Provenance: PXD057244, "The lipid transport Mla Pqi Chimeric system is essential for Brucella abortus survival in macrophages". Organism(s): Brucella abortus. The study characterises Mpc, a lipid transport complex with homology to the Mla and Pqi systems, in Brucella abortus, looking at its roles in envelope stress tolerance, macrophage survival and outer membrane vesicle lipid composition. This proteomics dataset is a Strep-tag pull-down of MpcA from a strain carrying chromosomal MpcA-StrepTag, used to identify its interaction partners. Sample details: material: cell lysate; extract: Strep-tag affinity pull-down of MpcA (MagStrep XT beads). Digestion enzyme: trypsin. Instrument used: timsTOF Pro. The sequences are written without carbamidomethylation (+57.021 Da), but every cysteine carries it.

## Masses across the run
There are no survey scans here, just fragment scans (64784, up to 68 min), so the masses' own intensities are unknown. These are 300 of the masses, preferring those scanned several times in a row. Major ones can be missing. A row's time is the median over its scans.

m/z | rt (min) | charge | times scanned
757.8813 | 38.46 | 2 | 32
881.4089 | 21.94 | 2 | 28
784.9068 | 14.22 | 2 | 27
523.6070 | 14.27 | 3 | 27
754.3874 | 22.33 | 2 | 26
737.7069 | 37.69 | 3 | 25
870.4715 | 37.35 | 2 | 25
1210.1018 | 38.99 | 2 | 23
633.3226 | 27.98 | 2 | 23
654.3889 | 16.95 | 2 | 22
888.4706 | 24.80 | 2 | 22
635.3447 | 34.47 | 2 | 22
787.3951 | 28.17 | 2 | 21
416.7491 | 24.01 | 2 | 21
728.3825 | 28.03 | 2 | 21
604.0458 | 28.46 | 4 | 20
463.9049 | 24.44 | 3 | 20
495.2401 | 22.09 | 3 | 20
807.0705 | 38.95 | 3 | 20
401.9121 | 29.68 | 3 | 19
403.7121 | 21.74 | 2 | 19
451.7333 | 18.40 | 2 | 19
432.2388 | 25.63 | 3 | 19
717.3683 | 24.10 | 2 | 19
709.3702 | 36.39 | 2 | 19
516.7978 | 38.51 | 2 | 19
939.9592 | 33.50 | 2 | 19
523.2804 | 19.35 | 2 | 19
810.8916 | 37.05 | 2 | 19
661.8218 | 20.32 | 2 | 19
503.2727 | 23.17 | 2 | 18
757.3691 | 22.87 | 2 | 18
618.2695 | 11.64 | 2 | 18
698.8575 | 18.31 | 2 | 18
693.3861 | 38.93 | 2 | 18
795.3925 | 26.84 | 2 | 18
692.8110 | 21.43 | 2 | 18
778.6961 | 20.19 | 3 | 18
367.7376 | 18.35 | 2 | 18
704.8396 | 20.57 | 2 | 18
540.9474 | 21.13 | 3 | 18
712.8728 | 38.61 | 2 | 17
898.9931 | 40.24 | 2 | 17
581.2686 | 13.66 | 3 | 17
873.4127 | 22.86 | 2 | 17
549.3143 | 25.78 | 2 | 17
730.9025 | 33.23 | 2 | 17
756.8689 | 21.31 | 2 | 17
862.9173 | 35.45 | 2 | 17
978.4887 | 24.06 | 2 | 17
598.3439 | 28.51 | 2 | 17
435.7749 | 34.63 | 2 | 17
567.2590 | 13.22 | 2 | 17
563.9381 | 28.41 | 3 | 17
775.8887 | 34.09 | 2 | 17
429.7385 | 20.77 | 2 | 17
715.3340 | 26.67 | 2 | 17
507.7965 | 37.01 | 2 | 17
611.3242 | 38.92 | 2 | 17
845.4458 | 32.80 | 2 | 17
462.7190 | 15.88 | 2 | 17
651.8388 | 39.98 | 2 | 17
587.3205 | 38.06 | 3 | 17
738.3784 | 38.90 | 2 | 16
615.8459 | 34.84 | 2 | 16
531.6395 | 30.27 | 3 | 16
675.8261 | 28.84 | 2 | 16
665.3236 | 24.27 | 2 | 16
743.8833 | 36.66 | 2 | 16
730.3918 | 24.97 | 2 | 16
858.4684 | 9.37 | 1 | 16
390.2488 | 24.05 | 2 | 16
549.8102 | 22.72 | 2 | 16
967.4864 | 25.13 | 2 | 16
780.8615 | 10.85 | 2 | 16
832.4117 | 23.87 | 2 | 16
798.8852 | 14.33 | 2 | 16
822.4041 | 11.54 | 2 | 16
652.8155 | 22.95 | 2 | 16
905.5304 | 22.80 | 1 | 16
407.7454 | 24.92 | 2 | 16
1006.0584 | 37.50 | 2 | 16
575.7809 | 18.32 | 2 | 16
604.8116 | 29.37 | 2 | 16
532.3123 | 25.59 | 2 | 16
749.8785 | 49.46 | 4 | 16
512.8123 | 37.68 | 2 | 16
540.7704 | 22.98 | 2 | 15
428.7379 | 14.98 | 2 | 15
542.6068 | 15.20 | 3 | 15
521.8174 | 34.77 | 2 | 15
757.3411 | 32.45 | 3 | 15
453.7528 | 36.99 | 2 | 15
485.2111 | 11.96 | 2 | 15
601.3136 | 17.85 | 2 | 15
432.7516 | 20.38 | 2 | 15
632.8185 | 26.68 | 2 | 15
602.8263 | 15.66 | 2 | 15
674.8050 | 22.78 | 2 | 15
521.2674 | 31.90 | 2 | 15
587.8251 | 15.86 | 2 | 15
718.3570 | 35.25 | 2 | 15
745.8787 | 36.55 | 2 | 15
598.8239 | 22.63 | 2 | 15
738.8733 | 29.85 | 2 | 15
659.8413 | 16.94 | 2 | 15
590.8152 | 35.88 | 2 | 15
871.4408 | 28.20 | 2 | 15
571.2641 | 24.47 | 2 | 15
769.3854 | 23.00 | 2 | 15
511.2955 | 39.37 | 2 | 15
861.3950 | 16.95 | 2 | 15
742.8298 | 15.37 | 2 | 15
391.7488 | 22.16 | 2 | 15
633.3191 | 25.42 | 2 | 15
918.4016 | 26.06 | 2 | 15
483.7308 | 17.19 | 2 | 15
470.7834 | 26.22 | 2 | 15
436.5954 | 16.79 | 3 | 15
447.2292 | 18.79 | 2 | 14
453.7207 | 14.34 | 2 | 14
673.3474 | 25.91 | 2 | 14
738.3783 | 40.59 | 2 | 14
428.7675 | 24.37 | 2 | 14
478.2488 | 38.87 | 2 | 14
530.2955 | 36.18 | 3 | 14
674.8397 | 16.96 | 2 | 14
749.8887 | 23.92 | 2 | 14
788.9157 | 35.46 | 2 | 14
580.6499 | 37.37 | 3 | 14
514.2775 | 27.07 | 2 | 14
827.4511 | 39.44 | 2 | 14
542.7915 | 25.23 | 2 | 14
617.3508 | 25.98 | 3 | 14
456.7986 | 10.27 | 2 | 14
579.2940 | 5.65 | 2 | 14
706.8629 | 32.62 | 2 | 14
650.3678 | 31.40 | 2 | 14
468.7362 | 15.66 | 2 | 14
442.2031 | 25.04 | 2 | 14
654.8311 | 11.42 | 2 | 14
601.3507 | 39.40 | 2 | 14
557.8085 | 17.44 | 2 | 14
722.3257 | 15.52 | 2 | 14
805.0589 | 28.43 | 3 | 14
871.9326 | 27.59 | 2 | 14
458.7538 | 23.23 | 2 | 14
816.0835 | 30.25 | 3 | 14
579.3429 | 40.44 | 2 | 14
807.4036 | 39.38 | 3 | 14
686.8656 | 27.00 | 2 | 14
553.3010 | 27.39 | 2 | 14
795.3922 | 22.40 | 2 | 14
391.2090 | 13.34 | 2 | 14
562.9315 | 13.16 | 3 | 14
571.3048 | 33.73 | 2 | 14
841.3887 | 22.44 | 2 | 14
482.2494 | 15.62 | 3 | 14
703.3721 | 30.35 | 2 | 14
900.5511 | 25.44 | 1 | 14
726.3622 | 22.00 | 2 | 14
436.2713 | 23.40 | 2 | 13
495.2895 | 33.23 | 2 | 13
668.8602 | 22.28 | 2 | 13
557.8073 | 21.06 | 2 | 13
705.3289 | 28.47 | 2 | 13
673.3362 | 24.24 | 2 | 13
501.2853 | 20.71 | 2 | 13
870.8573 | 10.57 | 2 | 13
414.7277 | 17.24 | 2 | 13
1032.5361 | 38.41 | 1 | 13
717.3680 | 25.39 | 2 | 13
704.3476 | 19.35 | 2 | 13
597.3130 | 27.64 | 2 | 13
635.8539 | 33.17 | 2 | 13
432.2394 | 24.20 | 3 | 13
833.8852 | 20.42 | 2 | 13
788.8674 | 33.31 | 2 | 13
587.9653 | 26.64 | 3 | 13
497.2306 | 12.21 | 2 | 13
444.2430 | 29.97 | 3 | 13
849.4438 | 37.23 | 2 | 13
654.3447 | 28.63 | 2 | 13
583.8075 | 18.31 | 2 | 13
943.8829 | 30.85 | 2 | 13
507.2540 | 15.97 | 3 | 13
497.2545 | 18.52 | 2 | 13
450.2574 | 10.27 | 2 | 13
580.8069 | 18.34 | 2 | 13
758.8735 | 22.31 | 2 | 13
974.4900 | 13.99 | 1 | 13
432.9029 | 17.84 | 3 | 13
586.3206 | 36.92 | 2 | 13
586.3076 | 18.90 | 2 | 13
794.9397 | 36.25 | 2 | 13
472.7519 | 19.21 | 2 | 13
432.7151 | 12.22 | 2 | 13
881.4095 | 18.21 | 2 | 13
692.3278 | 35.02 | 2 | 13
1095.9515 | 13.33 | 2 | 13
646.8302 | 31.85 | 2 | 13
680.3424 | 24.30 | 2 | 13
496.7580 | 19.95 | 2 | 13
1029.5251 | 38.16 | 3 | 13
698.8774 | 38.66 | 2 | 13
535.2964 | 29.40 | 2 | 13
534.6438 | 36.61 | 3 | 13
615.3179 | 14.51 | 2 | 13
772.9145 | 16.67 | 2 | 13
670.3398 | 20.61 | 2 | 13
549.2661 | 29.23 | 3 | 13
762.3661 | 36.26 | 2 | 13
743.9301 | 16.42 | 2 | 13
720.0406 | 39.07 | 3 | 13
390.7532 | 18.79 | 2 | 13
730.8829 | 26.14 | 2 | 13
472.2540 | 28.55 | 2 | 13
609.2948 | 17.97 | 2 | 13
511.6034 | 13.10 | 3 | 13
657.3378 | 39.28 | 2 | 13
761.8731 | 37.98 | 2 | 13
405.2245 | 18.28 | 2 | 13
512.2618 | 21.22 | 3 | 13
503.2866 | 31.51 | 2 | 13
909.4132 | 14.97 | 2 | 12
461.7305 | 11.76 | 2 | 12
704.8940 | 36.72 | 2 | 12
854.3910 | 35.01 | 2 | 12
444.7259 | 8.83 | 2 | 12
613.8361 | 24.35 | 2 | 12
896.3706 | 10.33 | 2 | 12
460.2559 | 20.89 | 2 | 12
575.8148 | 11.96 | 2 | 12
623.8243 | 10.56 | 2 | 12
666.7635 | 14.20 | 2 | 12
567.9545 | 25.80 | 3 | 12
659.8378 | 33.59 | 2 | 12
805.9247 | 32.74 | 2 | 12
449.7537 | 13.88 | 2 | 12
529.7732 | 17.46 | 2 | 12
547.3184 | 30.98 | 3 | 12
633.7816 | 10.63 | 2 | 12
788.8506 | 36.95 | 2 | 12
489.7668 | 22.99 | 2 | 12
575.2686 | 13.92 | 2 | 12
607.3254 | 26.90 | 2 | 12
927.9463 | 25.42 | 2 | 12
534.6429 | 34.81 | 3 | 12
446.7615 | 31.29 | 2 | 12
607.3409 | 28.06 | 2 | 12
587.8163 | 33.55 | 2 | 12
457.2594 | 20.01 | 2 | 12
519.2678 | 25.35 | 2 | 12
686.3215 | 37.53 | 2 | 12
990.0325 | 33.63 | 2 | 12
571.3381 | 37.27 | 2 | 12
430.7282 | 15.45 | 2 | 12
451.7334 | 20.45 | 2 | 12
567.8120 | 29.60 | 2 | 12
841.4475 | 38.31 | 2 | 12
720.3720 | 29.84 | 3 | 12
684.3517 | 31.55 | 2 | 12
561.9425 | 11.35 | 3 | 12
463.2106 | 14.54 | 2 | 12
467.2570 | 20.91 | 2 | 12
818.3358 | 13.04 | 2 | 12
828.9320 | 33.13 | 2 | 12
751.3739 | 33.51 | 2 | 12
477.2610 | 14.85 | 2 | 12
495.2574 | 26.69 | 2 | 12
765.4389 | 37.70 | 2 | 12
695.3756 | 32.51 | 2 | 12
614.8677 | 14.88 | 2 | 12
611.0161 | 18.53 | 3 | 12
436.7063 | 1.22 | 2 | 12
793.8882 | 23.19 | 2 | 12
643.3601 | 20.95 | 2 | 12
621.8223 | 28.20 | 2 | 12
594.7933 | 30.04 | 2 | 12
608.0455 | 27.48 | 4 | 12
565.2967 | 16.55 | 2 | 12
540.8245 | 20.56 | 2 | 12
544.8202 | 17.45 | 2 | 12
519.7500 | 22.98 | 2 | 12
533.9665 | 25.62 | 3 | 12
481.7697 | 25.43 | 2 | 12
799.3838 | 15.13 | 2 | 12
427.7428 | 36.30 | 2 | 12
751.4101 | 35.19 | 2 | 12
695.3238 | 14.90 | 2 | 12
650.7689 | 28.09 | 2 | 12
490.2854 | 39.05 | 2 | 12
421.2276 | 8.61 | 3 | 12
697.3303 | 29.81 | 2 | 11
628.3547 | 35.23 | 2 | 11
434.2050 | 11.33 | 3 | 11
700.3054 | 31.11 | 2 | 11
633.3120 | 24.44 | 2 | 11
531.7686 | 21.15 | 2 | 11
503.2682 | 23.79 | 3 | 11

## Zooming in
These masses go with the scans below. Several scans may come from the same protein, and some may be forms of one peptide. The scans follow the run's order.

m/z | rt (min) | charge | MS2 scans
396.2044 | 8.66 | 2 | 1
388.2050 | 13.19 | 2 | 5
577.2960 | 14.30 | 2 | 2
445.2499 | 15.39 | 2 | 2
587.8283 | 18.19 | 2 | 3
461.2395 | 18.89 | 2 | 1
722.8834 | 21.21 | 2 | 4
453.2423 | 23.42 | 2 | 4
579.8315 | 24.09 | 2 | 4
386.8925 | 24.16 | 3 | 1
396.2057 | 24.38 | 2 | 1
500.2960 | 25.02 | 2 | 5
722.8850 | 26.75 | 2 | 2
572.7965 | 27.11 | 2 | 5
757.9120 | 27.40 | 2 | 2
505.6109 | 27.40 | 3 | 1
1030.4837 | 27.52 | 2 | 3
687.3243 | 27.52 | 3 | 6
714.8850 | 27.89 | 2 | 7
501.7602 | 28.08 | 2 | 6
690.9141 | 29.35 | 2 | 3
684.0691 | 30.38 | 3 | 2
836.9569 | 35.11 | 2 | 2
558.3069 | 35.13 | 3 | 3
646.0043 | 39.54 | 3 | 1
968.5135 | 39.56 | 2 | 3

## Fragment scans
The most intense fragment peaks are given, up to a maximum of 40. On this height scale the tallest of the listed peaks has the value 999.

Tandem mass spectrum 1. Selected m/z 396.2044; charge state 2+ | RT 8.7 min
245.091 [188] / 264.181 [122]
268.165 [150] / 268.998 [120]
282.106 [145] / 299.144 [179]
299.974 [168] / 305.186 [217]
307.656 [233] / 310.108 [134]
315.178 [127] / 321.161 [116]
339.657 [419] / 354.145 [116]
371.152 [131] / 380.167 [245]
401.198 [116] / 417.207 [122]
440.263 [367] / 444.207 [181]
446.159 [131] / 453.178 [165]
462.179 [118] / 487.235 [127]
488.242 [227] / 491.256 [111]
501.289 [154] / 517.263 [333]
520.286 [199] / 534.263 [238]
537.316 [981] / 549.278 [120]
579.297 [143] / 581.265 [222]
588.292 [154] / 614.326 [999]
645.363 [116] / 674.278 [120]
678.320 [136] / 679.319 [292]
Peak assignments: [(305.186, "y3"), (339.657, "y6²⁺"), (517.263, "y5-CH4SO"), (581.265, "y5"), (678.320, "y6")]
Likeliest peptide: LPM[Oxidation]ESAK 0.90
Source protein: DNA-directed RNA polymerase subunit beta' (rpoC, Q57CP9)

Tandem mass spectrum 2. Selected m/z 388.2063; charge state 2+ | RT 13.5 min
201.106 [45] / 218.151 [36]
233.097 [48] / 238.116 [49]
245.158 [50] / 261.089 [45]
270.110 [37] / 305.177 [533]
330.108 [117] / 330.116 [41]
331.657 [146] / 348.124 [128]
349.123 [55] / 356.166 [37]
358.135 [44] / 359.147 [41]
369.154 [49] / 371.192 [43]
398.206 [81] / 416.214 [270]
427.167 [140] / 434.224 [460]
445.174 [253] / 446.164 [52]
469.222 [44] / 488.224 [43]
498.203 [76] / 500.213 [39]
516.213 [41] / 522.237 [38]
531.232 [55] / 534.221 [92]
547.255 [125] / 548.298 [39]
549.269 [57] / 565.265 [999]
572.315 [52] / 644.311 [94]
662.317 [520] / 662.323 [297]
Compared with scan 1, the neutral mass is about 16.00 Da lighter. Shared peaks include that scan's y3. Shifted by that mass, divided by the ion's charge: that scan's y5 to 565.265, y6 to 662.317, y6²⁺ to 331.657.
Peak assignments: [(218.151, "y2"), (233.097, "int. ME-CO"), (261.089, "int. ME"), (305.177, "y3"), (331.657, "y6²⁺"), (348.124, "int. MES"), (416.214, "y4-H2O"), (434.224, "y4"), (445.174, "int. PMES"), (516.213, "int. PMESA"), (547.255, "y5-H2O"), (565.265, "y5"), (644.311, "y6-H2O"), (662.317, "y6")]
Likeliest peptide: LPMESAK 0.99
Source protein: DNA-directed RNA polymerase subunit beta' (rpoC, Q57CP9)

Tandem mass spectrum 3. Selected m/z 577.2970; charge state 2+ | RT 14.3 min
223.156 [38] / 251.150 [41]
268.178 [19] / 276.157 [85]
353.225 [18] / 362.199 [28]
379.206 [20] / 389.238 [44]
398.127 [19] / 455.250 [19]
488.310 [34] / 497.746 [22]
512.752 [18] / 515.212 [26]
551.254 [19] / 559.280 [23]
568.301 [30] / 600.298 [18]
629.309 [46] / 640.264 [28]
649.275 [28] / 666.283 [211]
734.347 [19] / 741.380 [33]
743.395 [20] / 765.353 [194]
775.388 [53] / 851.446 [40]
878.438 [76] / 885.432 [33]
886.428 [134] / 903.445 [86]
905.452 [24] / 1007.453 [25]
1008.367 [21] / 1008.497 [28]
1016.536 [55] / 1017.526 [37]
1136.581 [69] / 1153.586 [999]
Peak assignments: [(223.156, "a2"), (251.150, "b2"), (276.157, "y2"), (379.206, "b3"), (389.238, "y3"), (488.310, "y4"), (551.254, "b5"), (568.301, "parent-H2O²⁺"), (666.283, "b6"), (765.353, "b7"), (775.388, "y7"), (878.438, "b8"), (885.432, "y8-H2O"), (886.428, "y8-NH3"), (903.445, "y8"), (1016.536, "y9"), (1153.586, "parent")]
Likeliest peptide: HLQDGDVIEK 0.99
Source protein: DNA-directed RNA polymerase subunit beta' (rpoC, Q57CP9)

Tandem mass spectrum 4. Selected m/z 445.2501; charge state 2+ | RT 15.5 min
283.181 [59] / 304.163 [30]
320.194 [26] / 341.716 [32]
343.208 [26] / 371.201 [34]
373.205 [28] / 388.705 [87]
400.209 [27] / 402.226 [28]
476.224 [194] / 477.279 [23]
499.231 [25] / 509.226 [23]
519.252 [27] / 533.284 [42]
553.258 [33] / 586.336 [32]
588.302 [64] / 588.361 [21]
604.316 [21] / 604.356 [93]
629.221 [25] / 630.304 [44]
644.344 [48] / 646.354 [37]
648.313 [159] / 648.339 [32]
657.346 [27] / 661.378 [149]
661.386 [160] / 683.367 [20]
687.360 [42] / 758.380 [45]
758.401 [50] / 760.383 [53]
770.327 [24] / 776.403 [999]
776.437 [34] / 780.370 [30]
Peak assignments: no assignments
Likeliest peptide: unknown

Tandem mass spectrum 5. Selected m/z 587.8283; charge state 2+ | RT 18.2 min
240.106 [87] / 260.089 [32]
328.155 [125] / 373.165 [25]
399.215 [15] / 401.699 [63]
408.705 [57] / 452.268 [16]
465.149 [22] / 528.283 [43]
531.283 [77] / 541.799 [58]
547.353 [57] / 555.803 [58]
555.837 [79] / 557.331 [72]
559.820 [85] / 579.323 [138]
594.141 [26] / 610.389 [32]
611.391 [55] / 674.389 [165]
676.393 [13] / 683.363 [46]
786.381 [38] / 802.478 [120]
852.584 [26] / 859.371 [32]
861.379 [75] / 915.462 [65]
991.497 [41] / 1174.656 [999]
Peak assignments: [(260.089, "b3"), (373.165, "b4"), (408.705, "b8²⁺"), (528.283, "int. PAM[Oxidation]VI"), (579.323, "parent-NH3²⁺"), (610.389, "y6-CH4SO"), (674.389, "y6"), (802.478, "y7"), (915.462, "b9"), (1174.656, "parent")]
Likeliest peptide: GSDLKPAM[Oxidation]VIK 0.99
Source protein: DNA-directed RNA polymerase subunit beta' (rpoC, Q57CP9)

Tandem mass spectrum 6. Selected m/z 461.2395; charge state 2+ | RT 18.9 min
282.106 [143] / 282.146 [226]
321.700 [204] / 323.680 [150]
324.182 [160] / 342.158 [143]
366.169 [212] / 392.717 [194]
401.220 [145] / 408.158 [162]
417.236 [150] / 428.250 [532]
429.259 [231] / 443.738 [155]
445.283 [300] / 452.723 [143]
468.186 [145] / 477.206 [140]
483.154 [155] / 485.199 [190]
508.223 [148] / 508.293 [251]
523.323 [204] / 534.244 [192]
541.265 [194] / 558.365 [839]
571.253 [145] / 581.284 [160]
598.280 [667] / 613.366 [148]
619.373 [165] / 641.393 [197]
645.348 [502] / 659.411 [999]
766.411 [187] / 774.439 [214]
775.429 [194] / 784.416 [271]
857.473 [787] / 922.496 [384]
Peak assignments: [(321.700, "y6-NH3²⁺"), (428.250, "y4-NH3"), (445.283, "y4"), (452.723, "parent-NH3²⁺"), (477.206, "b4"), (541.265, "b5-CH4SO"), (558.365, "y5"), (641.393, "y6-H2O"), (659.411, "y6"), (774.439, "y7")]
Likeliest peptide: M[Oxidation]DTLQGLK 0.99
Source protein: DNA-directed RNA polymerase subunit beta' (rpoC, Q57CP9)

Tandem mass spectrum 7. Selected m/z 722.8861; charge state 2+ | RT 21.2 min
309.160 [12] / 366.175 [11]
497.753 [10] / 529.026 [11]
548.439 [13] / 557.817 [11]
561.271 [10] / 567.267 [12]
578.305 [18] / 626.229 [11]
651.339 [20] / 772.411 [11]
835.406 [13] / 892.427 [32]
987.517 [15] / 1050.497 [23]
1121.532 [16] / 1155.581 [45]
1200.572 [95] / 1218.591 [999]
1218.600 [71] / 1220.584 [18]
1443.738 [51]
Peak assignments: [(561.271, "y11²⁺"), (835.406, "y7"), (892.427, "y8"), (1050.497, "y10"), (1121.532, "y11"), (1200.572, "y12-H2O"), (1218.591, "y12")]
Likeliest peptide: LIPAGTGGM[Oxidation]TNQIR 0.90
Source protein: DNA-directed RNA polymerase subunit beta' (rpoC, Q57CP9)

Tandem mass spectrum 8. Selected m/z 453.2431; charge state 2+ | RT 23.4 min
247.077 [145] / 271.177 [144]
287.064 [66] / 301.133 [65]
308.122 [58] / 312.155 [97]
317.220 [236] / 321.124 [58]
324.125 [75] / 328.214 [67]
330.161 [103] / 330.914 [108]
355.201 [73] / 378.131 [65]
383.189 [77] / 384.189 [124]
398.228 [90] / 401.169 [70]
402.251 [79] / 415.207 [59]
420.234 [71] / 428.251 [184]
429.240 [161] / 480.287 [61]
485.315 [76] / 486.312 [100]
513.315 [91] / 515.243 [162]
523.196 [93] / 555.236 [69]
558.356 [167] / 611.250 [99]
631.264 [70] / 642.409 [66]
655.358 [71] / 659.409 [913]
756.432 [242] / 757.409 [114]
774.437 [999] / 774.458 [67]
Relative to scan 6, this peptide measures about 15.99 Da lighter. Recurring here: scan 6's y5, y6 and y7.
Peak assignments: [(247.077, "b2"), (317.220, "y3"), (428.251, "y4-NH3"), (558.356, "y5"), (659.409, "y6"), (756.432, "y7-H2O"), (757.409, "y7-NH3"), (774.437, "y7")]
Likeliest peptide: MDTLQGLK 0.99
Source protein: DNA-directed RNA polymerase subunit beta' (rpoC, Q57CP9)

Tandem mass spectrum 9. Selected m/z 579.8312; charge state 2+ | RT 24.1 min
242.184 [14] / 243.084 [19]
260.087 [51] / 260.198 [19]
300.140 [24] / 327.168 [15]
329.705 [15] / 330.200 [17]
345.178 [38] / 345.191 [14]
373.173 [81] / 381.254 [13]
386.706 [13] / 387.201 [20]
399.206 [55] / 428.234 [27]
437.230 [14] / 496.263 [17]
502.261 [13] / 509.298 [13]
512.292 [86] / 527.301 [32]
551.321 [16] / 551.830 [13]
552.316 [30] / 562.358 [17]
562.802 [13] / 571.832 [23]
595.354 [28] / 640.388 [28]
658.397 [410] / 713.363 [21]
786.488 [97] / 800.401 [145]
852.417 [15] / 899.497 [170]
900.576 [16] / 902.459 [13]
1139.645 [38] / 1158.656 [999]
Compared with scan 5, the neutral mass is about 15.99 Da lighter. Recurring here: scan 5's b3 and b4. Moved by the same mass: scan 5's y6 to 658.397, y7 to 786.488.
Peak assignments: [(260.087, "b3"), (260.198, "y2"), (300.140, "int. PAM"), (329.705, "y6²⁺"), (345.178, "a4"), (373.173, "b4"), (399.206, "int. PAMV"), (428.234, "int. KPAM"), (512.292, "int. PAMVI"), (551.321, "y10²⁺"), (658.397, "y6"), (786.488, "y7"), (800.401, "b8"), (1158.656, "parent")]
Likeliest peptide: GSDLKPAMVIK 0.99
Source protein: DNA-directed RNA polymerase subunit beta' (rpoC, Q57CP9)

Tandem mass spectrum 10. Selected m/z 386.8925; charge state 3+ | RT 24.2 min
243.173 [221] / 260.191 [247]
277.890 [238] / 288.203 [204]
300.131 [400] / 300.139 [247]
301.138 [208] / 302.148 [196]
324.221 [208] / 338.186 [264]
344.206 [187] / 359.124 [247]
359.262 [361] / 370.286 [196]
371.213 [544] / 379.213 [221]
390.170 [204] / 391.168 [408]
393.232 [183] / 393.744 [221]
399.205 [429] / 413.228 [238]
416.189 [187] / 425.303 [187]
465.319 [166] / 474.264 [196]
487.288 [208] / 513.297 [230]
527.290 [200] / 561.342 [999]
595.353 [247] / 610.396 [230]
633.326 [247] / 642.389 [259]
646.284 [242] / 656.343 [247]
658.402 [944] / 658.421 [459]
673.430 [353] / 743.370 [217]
Peak assignments: [(243.173, "y2-NH3"), (300.139, "int. PAM"), (359.262, "y3"), (393.744, "y7²⁺"), (399.205, "int. PAMV"), (561.342, "y5"), (658.402, "y6")]
Likeliest peptide: GSDLKPAMVIK 0.90
Source protein: DNA-directed RNA polymerase subunit beta' (rpoC, Q57CP9)

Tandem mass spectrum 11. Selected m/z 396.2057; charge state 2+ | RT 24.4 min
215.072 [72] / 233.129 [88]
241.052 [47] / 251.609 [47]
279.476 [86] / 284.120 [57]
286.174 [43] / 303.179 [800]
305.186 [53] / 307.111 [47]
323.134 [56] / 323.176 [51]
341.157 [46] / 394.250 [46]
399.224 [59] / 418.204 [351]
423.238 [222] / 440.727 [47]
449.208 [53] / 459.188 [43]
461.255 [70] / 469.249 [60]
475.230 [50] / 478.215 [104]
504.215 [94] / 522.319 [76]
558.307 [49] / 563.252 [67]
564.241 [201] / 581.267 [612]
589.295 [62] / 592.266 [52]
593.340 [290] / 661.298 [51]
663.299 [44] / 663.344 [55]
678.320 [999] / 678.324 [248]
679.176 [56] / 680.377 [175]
The same precursor as scan 1, but 16 min later. The peaks in common include scan 1's y3, y5 and y6.
Peak assignments: [(305.186, "y3"), (563.252, "y5-H2O"), (564.241, "y5-NH3"), (581.267, "y5"), (661.298, "y6-NH3"), (678.320, "y6")]
Likeliest peptide: LPM[Oxidation]ESAK 0.70
Source protein: DNA-directed RNA polymerase subunit beta' (rpoC, Q57CP9), if the peptide is right

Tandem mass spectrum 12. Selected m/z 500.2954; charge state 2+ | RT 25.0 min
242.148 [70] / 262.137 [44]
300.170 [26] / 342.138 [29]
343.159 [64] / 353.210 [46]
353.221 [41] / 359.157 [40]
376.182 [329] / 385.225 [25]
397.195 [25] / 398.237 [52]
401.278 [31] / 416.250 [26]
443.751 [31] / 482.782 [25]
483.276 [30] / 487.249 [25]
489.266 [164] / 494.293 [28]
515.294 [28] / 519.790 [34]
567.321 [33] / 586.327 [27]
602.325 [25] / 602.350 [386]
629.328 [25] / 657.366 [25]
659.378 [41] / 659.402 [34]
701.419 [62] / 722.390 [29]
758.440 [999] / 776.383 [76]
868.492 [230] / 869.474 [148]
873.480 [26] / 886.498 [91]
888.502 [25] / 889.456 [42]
Peak assignments: [(242.148, "b2"), (262.137, "y2"), (343.159, "int. IND"), (359.157, "y3-NH3"), (376.182, "y3"), (398.237, "b4"), (443.751, "y8²⁺"), (489.266, "y4"), (494.293, "b5-NH3"), (602.350, "y5"), (701.419, "y6"), (758.440, "y7"), (868.492, "y8-H2O"), (869.474, "y8-NH3"), (886.498, "y8")]
Likeliest peptide: LQGVLINDK 0.99
Source protein: DNA-directed RNA polymerase subunit beta' (rpoC, Q57CP9)

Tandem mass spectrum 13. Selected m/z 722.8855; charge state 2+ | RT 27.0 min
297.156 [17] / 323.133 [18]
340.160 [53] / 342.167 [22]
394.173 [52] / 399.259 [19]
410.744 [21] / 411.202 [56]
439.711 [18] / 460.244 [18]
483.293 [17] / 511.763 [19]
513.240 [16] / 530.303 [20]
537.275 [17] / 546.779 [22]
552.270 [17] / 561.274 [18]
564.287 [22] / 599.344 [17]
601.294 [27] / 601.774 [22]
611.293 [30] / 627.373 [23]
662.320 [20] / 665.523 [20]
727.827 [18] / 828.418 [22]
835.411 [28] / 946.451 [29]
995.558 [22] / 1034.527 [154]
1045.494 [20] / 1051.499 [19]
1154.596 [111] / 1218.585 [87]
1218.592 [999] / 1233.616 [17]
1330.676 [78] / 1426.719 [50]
Same precursor as scan 7, but 6 min later. Recurring here: that scan's y7, y11²⁺ and y12.
Peak assignments: [(530.303, "y4"), (552.270, "y11-H2O²⁺"), (561.274, "y11²⁺"), (601.294, "y12-NH3²⁺"), (835.411, "y7"), (1154.596, "y12-CH4SO"), (1218.592, "y12")]
Likeliest peptide: LIPAGTGGM[Oxidation]TNQIR 0.90
Source protein: DNA-directed RNA polymerase subunit beta' (rpoC, Q57CP9)

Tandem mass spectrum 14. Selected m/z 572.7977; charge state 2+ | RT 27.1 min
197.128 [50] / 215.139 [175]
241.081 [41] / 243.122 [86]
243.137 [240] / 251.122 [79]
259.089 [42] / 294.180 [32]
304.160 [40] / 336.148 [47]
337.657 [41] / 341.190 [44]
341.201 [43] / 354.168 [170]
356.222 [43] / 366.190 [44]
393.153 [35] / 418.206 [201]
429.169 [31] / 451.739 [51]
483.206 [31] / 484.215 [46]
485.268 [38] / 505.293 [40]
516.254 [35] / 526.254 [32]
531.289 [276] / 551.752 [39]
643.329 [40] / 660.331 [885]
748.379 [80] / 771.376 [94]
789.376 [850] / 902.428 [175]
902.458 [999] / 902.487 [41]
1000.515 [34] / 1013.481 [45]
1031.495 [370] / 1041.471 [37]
Peak assignments: [(215.139, "a2"), (243.137, "b2"), (304.160, "y2"), (356.222, "b3"), (418.206, "y3"), (451.739, "y7²⁺"), (485.268, "b4"), (516.254, "y8²⁺"), (531.289, "y4"), (660.331, "y5"), (771.376, "y6-H2O"), (789.376, "y6"), (902.458, "y7"), (1013.481, "y8-H2O"), (1031.495, "y8")]
Likeliest peptide: IELEEINER 0.99
Source protein: DNA-directed RNA polymerase subunit beta' (rpoC, Q57CP9)

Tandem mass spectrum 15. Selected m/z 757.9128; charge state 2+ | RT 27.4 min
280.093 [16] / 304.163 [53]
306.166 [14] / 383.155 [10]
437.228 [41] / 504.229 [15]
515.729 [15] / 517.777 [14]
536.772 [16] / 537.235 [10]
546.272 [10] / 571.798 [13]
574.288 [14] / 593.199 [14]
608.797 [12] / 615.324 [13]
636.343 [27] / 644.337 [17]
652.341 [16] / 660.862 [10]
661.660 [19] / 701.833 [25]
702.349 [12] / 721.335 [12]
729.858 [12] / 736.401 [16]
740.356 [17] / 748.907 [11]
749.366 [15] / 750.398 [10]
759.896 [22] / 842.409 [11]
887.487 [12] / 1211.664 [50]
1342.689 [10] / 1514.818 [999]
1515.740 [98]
Peak assignments: [(304.163, "y2"), (306.166, "b6-NH3²⁺"), (615.324, "y10²⁺"), (740.356, "b7-NH3"), (748.907, "parent-H2O²⁺"), (887.487, "y7"), (1211.664, "b11"), (1514.818, "parent")]
Likeliest peptide: IATARDELIIDER 0.90
Source protein: DNA-directed RNA polymerase subunit beta' (rpoC, Q57CP9)

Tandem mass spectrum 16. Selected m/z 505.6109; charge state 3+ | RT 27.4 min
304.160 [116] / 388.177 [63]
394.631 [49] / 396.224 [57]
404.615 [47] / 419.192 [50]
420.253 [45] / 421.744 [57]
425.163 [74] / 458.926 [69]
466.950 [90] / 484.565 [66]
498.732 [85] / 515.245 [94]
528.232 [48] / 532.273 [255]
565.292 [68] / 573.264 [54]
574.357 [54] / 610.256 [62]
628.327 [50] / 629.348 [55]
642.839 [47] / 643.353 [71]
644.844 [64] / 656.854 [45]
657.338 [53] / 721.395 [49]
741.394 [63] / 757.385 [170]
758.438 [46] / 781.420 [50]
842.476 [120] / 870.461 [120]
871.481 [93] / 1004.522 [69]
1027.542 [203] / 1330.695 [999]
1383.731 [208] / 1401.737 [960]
Peak assignments: [(304.160, "y2"), (419.192, "y3"), (515.245, "y4-NH3"), (532.273, "y4"), (628.327, "y5-NH3"), (656.854, "y11-H2O²⁺"), (657.338, "y11-NH3²⁺"), (757.385, "b7"), (758.438, "y6"), (842.476, "a8"), (870.461, "b8"), (1330.695, "y11"), (1383.731, "y12-H2O"), (1401.737, "y12")]
Likeliest peptide: IATARDELIIDER 0.99
Source protein: DNA-directed RNA polymerase subunit beta' (rpoC, Q57CP9)

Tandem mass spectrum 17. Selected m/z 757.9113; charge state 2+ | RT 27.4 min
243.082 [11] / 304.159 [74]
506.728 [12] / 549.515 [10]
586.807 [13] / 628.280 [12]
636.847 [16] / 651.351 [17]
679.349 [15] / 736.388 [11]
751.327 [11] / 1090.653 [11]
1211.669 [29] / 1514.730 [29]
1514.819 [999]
Peak assignments: [(304.159, "y2"), (1211.669, "b11"), (1514.819, "parent")]
Likeliest peptide: IATARDELIIDER 0.60
Source protein: DNA-directed RNA polymerase subunit beta' (rpoC, Q57CP9), if the peptide is right

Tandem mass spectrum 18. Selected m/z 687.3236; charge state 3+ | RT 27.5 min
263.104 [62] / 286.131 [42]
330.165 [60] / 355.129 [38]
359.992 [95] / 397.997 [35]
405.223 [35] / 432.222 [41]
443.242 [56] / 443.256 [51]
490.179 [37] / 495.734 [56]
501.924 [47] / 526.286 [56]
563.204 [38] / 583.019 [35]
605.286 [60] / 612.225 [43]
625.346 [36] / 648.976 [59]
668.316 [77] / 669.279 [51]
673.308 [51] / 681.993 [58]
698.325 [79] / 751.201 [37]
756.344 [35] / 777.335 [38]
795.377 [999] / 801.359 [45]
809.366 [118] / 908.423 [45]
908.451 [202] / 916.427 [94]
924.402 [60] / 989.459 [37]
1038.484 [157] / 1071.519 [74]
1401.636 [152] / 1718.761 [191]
Peak assignments: [(443.256, "b4"), (698.325, "y6"), (795.377, "y7"), (809.366, "y15²⁺"), (908.451, "y8"), (916.427, "y17²⁺"), (989.459, "b10"), (1071.519, "y9"), (1401.636, "y13"), (1718.761, "y16")]
Likeliest peptide: VEITESGDTGYIPGDHVDR 0.90
Source protein: DNA-directed RNA polymerase subunit beta' (rpoC, Q57CP9)

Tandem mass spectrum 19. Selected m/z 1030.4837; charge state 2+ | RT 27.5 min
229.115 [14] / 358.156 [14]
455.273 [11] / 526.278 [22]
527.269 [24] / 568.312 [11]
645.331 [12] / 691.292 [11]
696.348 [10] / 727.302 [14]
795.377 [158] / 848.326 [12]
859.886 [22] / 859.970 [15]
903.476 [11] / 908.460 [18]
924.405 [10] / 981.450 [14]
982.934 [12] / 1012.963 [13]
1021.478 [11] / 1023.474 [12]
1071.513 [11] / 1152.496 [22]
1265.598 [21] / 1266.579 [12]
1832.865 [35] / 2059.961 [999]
Same neutral mass as scan 18, at another charge and at about the same time. The peaks in common include scan 18's y7, y8 and y9.
Peak assignments: [(229.115, "b2"), (526.278, "y4"), (527.269, "y9-H2O²⁺"), (795.377, "y7"), (859.886, "y16²⁺"), (908.460, "y8"), (1021.478, "parent-H2O²⁺"), (1071.513, "y9"), (1152.496, "b11"), (1265.598, "b12"), (2059.961, "parent")]
Likeliest peptide: VEITESGDTGYIPGDHVDR 0.90
Source protein: DNA-directed RNA polymerase subunit beta' (rpoC, Q57CP9)

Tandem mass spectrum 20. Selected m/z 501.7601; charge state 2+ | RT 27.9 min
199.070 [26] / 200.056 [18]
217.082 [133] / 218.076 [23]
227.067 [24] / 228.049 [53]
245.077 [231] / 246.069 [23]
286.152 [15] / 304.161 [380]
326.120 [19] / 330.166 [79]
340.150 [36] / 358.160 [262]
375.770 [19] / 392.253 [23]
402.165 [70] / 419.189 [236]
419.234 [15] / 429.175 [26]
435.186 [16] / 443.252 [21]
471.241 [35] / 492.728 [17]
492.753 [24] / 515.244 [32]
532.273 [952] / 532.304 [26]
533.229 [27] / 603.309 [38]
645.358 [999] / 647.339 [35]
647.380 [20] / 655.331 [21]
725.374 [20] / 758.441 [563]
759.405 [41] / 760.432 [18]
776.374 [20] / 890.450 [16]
Against scan 16, the neutral mass is about 512.31 Da lighter. Shared peaks include scan 16's y2, y3, y4 and y6. Shifted by that mass: scan 16's b7 to 245.077 (b2 here), b8 to 358.160 (b3 here).
Peak assignments: [(217.082, "a2"), (227.067, "b2-H2O"), (245.077, "b2"), (286.152, "y2-H2O"), (304.161, "y2"), (330.166, "a3"), (340.150, "b3-H2O"), (358.160, "b3"), (402.165, "y3-NH3"), (419.189, "y3"), (443.252, "a4"), (471.241, "b4"), (492.753, "parent-H2O²⁺"), (515.244, "y4-NH3"), (532.273, "y4"), (645.358, "y5"), (758.441, "y6")]
Likeliest peptide: DELIIDER 0.99
Source protein: DNA-directed RNA polymerase subunit beta' (rpoC, Q57CP9)

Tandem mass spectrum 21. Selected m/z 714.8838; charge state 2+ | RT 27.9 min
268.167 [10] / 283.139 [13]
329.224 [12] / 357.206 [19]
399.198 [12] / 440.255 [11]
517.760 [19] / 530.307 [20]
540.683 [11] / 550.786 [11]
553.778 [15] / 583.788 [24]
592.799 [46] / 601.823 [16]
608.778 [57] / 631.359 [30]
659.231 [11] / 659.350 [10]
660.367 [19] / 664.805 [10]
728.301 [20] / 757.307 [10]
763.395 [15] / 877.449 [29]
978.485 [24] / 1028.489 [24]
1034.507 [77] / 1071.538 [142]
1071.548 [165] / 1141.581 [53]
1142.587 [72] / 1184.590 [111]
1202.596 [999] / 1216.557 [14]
Peak assignments: [(517.760, "y10²⁺"), (530.307, "y4"), (592.799, "y12-H2O²⁺"), (631.359, "y5"), (1034.507, "y10"), (1141.581, "b12"), (1142.587, "b12 13C"), (1184.590, "y12-H2O"), (1202.596, "y12")]
Likeliest peptide: LIPAGTGGMTNQIR 0.90
Source protein: DNA-directed RNA polymerase subunit beta' (rpoC, Q57CP9)

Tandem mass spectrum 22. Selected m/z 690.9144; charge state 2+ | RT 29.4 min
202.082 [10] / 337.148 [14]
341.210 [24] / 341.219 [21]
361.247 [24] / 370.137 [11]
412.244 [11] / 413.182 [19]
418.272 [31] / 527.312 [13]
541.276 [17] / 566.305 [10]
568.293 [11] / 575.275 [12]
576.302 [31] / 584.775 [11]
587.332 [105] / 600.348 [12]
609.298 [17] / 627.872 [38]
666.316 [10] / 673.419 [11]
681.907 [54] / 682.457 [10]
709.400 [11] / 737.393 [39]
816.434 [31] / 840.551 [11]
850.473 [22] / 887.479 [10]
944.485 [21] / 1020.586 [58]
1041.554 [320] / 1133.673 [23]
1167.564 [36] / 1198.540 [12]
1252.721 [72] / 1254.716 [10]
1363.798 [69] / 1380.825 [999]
Peak assignments: [(361.247, "y3"), (418.272, "y4"), (541.276, "b6"), (681.907, "parent-H2O²⁺"), (709.400, "a8"), (737.393, "b8"), (840.551, "y8"), (850.473, "b9"), (1020.586, "b11"), (1133.673, "b12"), (1252.721, "y13"), (1380.825, "parent")]
Likeliest peptide: KPGSGNPVLLGITK 0.99
Source protein: DNA-directed RNA polymerase subunit beta' (rpoC, Q57CP9)
Probable co-eluting peptide: VLQPGAQTPMLAR, charge 2, m/z 691.38; its peaks: b3 341.219, y5 587.332, y8 887.479, y10 1041.554

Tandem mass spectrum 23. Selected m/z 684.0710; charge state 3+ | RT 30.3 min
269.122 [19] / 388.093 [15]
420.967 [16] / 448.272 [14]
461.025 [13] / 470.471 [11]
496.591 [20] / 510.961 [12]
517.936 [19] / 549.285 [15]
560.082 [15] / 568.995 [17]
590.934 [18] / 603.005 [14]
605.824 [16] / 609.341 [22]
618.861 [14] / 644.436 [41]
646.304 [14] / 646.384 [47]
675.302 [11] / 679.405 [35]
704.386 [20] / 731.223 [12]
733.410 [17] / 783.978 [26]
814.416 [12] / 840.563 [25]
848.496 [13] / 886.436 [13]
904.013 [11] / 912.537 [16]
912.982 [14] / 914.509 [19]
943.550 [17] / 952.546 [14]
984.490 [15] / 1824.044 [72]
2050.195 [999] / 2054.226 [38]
Peak assignments: [(448.272, "b8²⁺"), (605.824, "b12²⁺"), (644.436, "y6"), (840.563, "y8"), (904.013, "y18-NH3²⁺"), (912.537, "y18²⁺"), (943.550, "b19-H2O²⁺"), (952.546, "b9"), (1824.044, "y18"), (2050.195, "parent")]
Likeliest peptide: LIEEGKKPGSGNPVLLGITK 0.90
Source protein: DNA-directed RNA polymerase subunit beta' (rpoC, Q57CP9)

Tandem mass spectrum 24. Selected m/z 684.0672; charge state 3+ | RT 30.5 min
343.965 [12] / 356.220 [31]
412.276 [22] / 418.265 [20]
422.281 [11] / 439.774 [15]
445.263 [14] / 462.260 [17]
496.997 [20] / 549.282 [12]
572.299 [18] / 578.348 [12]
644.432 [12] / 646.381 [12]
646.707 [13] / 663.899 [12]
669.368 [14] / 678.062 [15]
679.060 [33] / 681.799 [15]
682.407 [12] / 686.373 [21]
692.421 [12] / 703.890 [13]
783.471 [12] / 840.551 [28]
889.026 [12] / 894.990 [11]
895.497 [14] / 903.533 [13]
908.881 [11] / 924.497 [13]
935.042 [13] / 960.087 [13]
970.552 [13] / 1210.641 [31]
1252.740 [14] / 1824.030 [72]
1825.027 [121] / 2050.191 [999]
Same precursor as scan 23 and at about the same time. The peaks in common include that scan's y6, y8 and y18.
Peak assignments: [(356.220, "b3"), (412.276, "y8-NH3²⁺"), (418.265, "y4"), (578.348, "y12²⁺"), (644.432, "y6"), (678.062, "parent-H2O³⁺"), (682.407, "y14-NH3²⁺"), (703.890, "b14²⁺"), (783.471, "y16²⁺"), (840.551, "y8"), (1210.641, "b12"), (1252.740, "y13"), (1824.030, "y18"), (1825.027, "y18 13C"), (2050.191, "parent")]
Likeliest peptide: LIEEGKKPGSGNPVLLGITK 0.90
Source protein: DNA-directed RNA polymerase subunit beta' (rpoC, Q57CP9)

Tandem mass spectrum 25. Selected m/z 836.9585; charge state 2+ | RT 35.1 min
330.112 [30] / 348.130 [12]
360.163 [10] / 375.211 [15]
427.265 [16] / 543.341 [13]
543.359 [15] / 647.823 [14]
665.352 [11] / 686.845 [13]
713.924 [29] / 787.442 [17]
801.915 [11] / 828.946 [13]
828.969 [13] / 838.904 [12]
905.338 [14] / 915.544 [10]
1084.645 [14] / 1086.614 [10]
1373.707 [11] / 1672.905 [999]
Peak assignments: [(330.112, "b3-H2O"), (427.265, "y4-NH3"), (543.359, "y5"), (713.924, "y13²⁺"), (1084.645, "y10"), (1672.905, "parent")]
Likeliest peptide: MDTLQGLKENVIVGR 0.60
Source protein: DNA-directed RNA polymerase subunit beta' (rpoC, Q57CP9), if the peptide is right

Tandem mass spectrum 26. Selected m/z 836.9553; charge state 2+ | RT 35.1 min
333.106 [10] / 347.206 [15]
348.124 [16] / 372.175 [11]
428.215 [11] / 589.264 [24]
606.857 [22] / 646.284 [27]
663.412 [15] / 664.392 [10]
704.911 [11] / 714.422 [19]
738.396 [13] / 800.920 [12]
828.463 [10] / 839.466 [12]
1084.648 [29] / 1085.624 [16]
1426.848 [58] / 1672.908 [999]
Peak assignments: [(348.124, "b3"), (589.264, "b5"), (606.857, "y11²⁺"), (646.284, "b6"), (663.412, "y12²⁺"), (704.911, "y13-H2O²⁺"), (1084.648, "y10"), (1426.848, "y13"), (1672.908, "parent")]
Likeliest peptide: MDTLQGLKENVIVGR 0.90
Source protein: DNA-directed RNA polymerase subunit beta' (rpoC, Q57CP9)

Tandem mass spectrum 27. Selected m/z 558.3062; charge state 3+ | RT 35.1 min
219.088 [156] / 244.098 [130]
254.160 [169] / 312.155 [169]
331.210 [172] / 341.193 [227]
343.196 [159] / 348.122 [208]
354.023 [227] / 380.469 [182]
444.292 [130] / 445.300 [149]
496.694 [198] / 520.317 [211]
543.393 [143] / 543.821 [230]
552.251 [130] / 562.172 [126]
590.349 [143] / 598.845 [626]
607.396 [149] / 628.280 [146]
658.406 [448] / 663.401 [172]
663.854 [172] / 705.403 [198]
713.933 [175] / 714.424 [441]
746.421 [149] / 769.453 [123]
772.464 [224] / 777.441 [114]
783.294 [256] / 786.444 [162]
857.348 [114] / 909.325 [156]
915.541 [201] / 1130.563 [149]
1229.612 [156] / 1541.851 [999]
Peak assignments: [(331.210, "y3"), (343.196, "int. TLQ"), (348.122, "b3"), (444.292, "y4"), (628.280, "b6-H2O"), (663.401, "y12²⁺"), (705.403, "y13-NH3²⁺"), (713.933, "y13²⁺"), (786.444, "y7"), (1130.563, "b10"), (1229.612, "b11"), (1541.851, "y14")]
Likeliest peptide: MDTLQGLKENVIVGR 0.99
Source protein: DNA-directed RNA polymerase subunit beta' (rpoC, Q57CP9)

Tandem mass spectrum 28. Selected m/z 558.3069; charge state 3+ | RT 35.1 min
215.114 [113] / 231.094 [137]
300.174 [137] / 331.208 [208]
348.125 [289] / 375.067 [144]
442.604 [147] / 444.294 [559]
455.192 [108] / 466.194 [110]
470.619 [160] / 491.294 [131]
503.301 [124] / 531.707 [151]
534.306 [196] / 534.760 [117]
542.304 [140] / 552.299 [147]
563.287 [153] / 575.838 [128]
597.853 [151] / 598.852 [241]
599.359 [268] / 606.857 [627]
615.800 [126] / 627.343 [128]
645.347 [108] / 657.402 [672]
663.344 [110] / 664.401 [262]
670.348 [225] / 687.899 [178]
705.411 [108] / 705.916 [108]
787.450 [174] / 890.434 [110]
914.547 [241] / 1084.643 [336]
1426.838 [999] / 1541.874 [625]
Same precursor as scan 27 and at about the same time. The peaks in common include scan 27's b3, y3, y4 and y14.
Peak assignments: [(215.114, "y2-NH3"), (331.208, "y3"), (348.125, "b3"), (442.604, "y12³⁺"), (444.294, "y4"), (534.306, "y10-NH3²⁺"), (552.299, "parent-H2O³⁺"), (597.853, "y11-H2O²⁺"), (606.857, "y11²⁺"), (657.402, "y6"), (663.344, "b12-NH3²⁺"), (705.411, "y13-NH3²⁺"), (705.916, "y13-NH3²⁺ 13C"), (914.547, "y8"), (1084.643, "y10"), (1426.838, "y13"), (1541.874, "y14")]
Likeliest peptide: MDTLQGLKENVIVGR 0.99
Source protein: DNA-directed RNA polymerase subunit beta' (rpoC, Q57CP9)

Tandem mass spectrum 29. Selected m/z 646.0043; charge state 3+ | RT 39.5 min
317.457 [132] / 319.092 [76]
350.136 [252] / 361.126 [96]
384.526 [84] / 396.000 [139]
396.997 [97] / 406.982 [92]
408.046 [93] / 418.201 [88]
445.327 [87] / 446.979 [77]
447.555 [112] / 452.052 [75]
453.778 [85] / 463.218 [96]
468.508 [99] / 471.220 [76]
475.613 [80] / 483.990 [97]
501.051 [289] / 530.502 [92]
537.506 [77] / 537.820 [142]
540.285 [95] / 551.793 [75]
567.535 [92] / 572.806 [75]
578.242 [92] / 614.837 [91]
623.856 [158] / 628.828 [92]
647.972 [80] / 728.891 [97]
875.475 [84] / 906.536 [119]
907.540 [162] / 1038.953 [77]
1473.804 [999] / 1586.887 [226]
Peak assignments: [(350.136, "b3"), (453.778, "y8²⁺"), (463.218, "b4"), (537.820, "y10²⁺"), (614.837, "y12-NH3²⁺"), (728.891, "y14-NH3²⁺"), (875.475, "y16²⁺"), (906.536, "y8"), (1473.804, "y14"), (1586.887, "y15")]
Likeliest peptide: GEYILDGNPAPHDILAIK 0.90
Source protein: DNA-directed RNA polymerase subunit beta' (rpoC, Q57CP9)

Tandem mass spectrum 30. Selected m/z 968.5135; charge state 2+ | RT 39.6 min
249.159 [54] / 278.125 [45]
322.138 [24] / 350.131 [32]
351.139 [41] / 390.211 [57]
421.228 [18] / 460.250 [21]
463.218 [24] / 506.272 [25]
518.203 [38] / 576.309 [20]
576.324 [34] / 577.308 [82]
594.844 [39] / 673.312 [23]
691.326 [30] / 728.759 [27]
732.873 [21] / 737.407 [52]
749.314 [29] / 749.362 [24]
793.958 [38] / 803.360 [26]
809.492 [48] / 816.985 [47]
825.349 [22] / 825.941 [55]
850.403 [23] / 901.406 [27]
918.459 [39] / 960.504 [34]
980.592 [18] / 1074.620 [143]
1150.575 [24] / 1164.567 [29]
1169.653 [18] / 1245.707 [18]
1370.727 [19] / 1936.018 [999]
Peak assignments: [(322.138, "a3"), (350.131, "b3"), (463.218, "b4"), (576.309, "b5"), (594.844, "y11²⁺"), (673.312, "b6-H2O"), (691.326, "b6"), (737.407, "y14²⁺"), (793.958, "y15²⁺"), (809.492, "y7"), (1074.620, "y10"), (1245.707, "y12"), (1936.018, "parent")]
Likeliest peptide: GEYILDGNPAPHDILAIK 0.90
Source protein: DNA-directed RNA polymerase subunit beta' (rpoC, Q57CP9)

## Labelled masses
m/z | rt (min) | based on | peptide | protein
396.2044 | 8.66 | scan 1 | LPM[Oxidation]ESAK | rpoC
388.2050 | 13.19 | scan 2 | LPMESAK | rpoC
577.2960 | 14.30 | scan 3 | HLQDGDVIEK | rpoC
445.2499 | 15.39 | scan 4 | unknown | -
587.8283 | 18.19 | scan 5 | GSDLKPAM[Oxidation]VIK | rpoC
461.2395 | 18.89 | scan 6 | M[Oxidation]DTLQGLK | rpoC
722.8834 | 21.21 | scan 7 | LIPAGTGGM[Oxidation]TNQIR | rpoC
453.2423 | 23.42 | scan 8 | MDTLQGLK | rpoC
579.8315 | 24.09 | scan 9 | GSDLKPAMVIK | rpoC
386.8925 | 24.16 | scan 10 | GSDLKPAMVIK | rpoC
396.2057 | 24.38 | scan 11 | LPM[Oxidation]ESAK (uncertain) | rpoC, if the peptide is right
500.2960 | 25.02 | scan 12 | LQGVLINDK | rpoC
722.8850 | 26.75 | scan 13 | LIPAGTGGM[Oxidation]TNQIR | rpoC
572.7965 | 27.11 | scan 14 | IELEEINER | rpoC
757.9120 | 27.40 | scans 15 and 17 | IATARDELIIDER | rpoC
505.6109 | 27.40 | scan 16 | IATARDELIIDER | rpoC
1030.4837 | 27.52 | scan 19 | VEITESGDTGYIPGDHVDR | rpoC
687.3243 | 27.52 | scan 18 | VEITESGDTGYIPGDHVDR | rpoC
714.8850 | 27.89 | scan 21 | LIPAGTGGMTNQIR | rpoC
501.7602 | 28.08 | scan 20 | DELIIDER | rpoC
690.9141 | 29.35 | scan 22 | KPGSGNPVLLGITK | rpoC
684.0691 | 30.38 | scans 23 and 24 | LIEEGKKPGSGNPVLLGITK | rpoC
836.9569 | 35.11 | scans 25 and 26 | MDTLQGLKENVIVGR | rpoC
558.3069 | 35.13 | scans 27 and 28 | MDTLQGLKENVIVGR | rpoC
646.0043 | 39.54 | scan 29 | GEYILDGNPAPHDILAIK | rpoC
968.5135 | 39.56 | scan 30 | GEYILDGNPAPHDILAIK | rpoC

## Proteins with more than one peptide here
- Scans 1, 2, 3, 5, 6, 7, 8, 9, 10, 12, 13, 14, 15, 16, 18, 19, 20, 21, 22, 23, 24, 26, 27, 28, 29 and 30: 14 peptides of DNA-directed RNA polymerase subunit beta' (rpoC, Q57CP9). These scans cover residues 1066-1076, 1118-1124, 1192-1219, 1238-1246, 1259-1306, 1336-1364 and 1366-1378 of its 1400 residues. Scans 11, 17 and 25 may belong here too.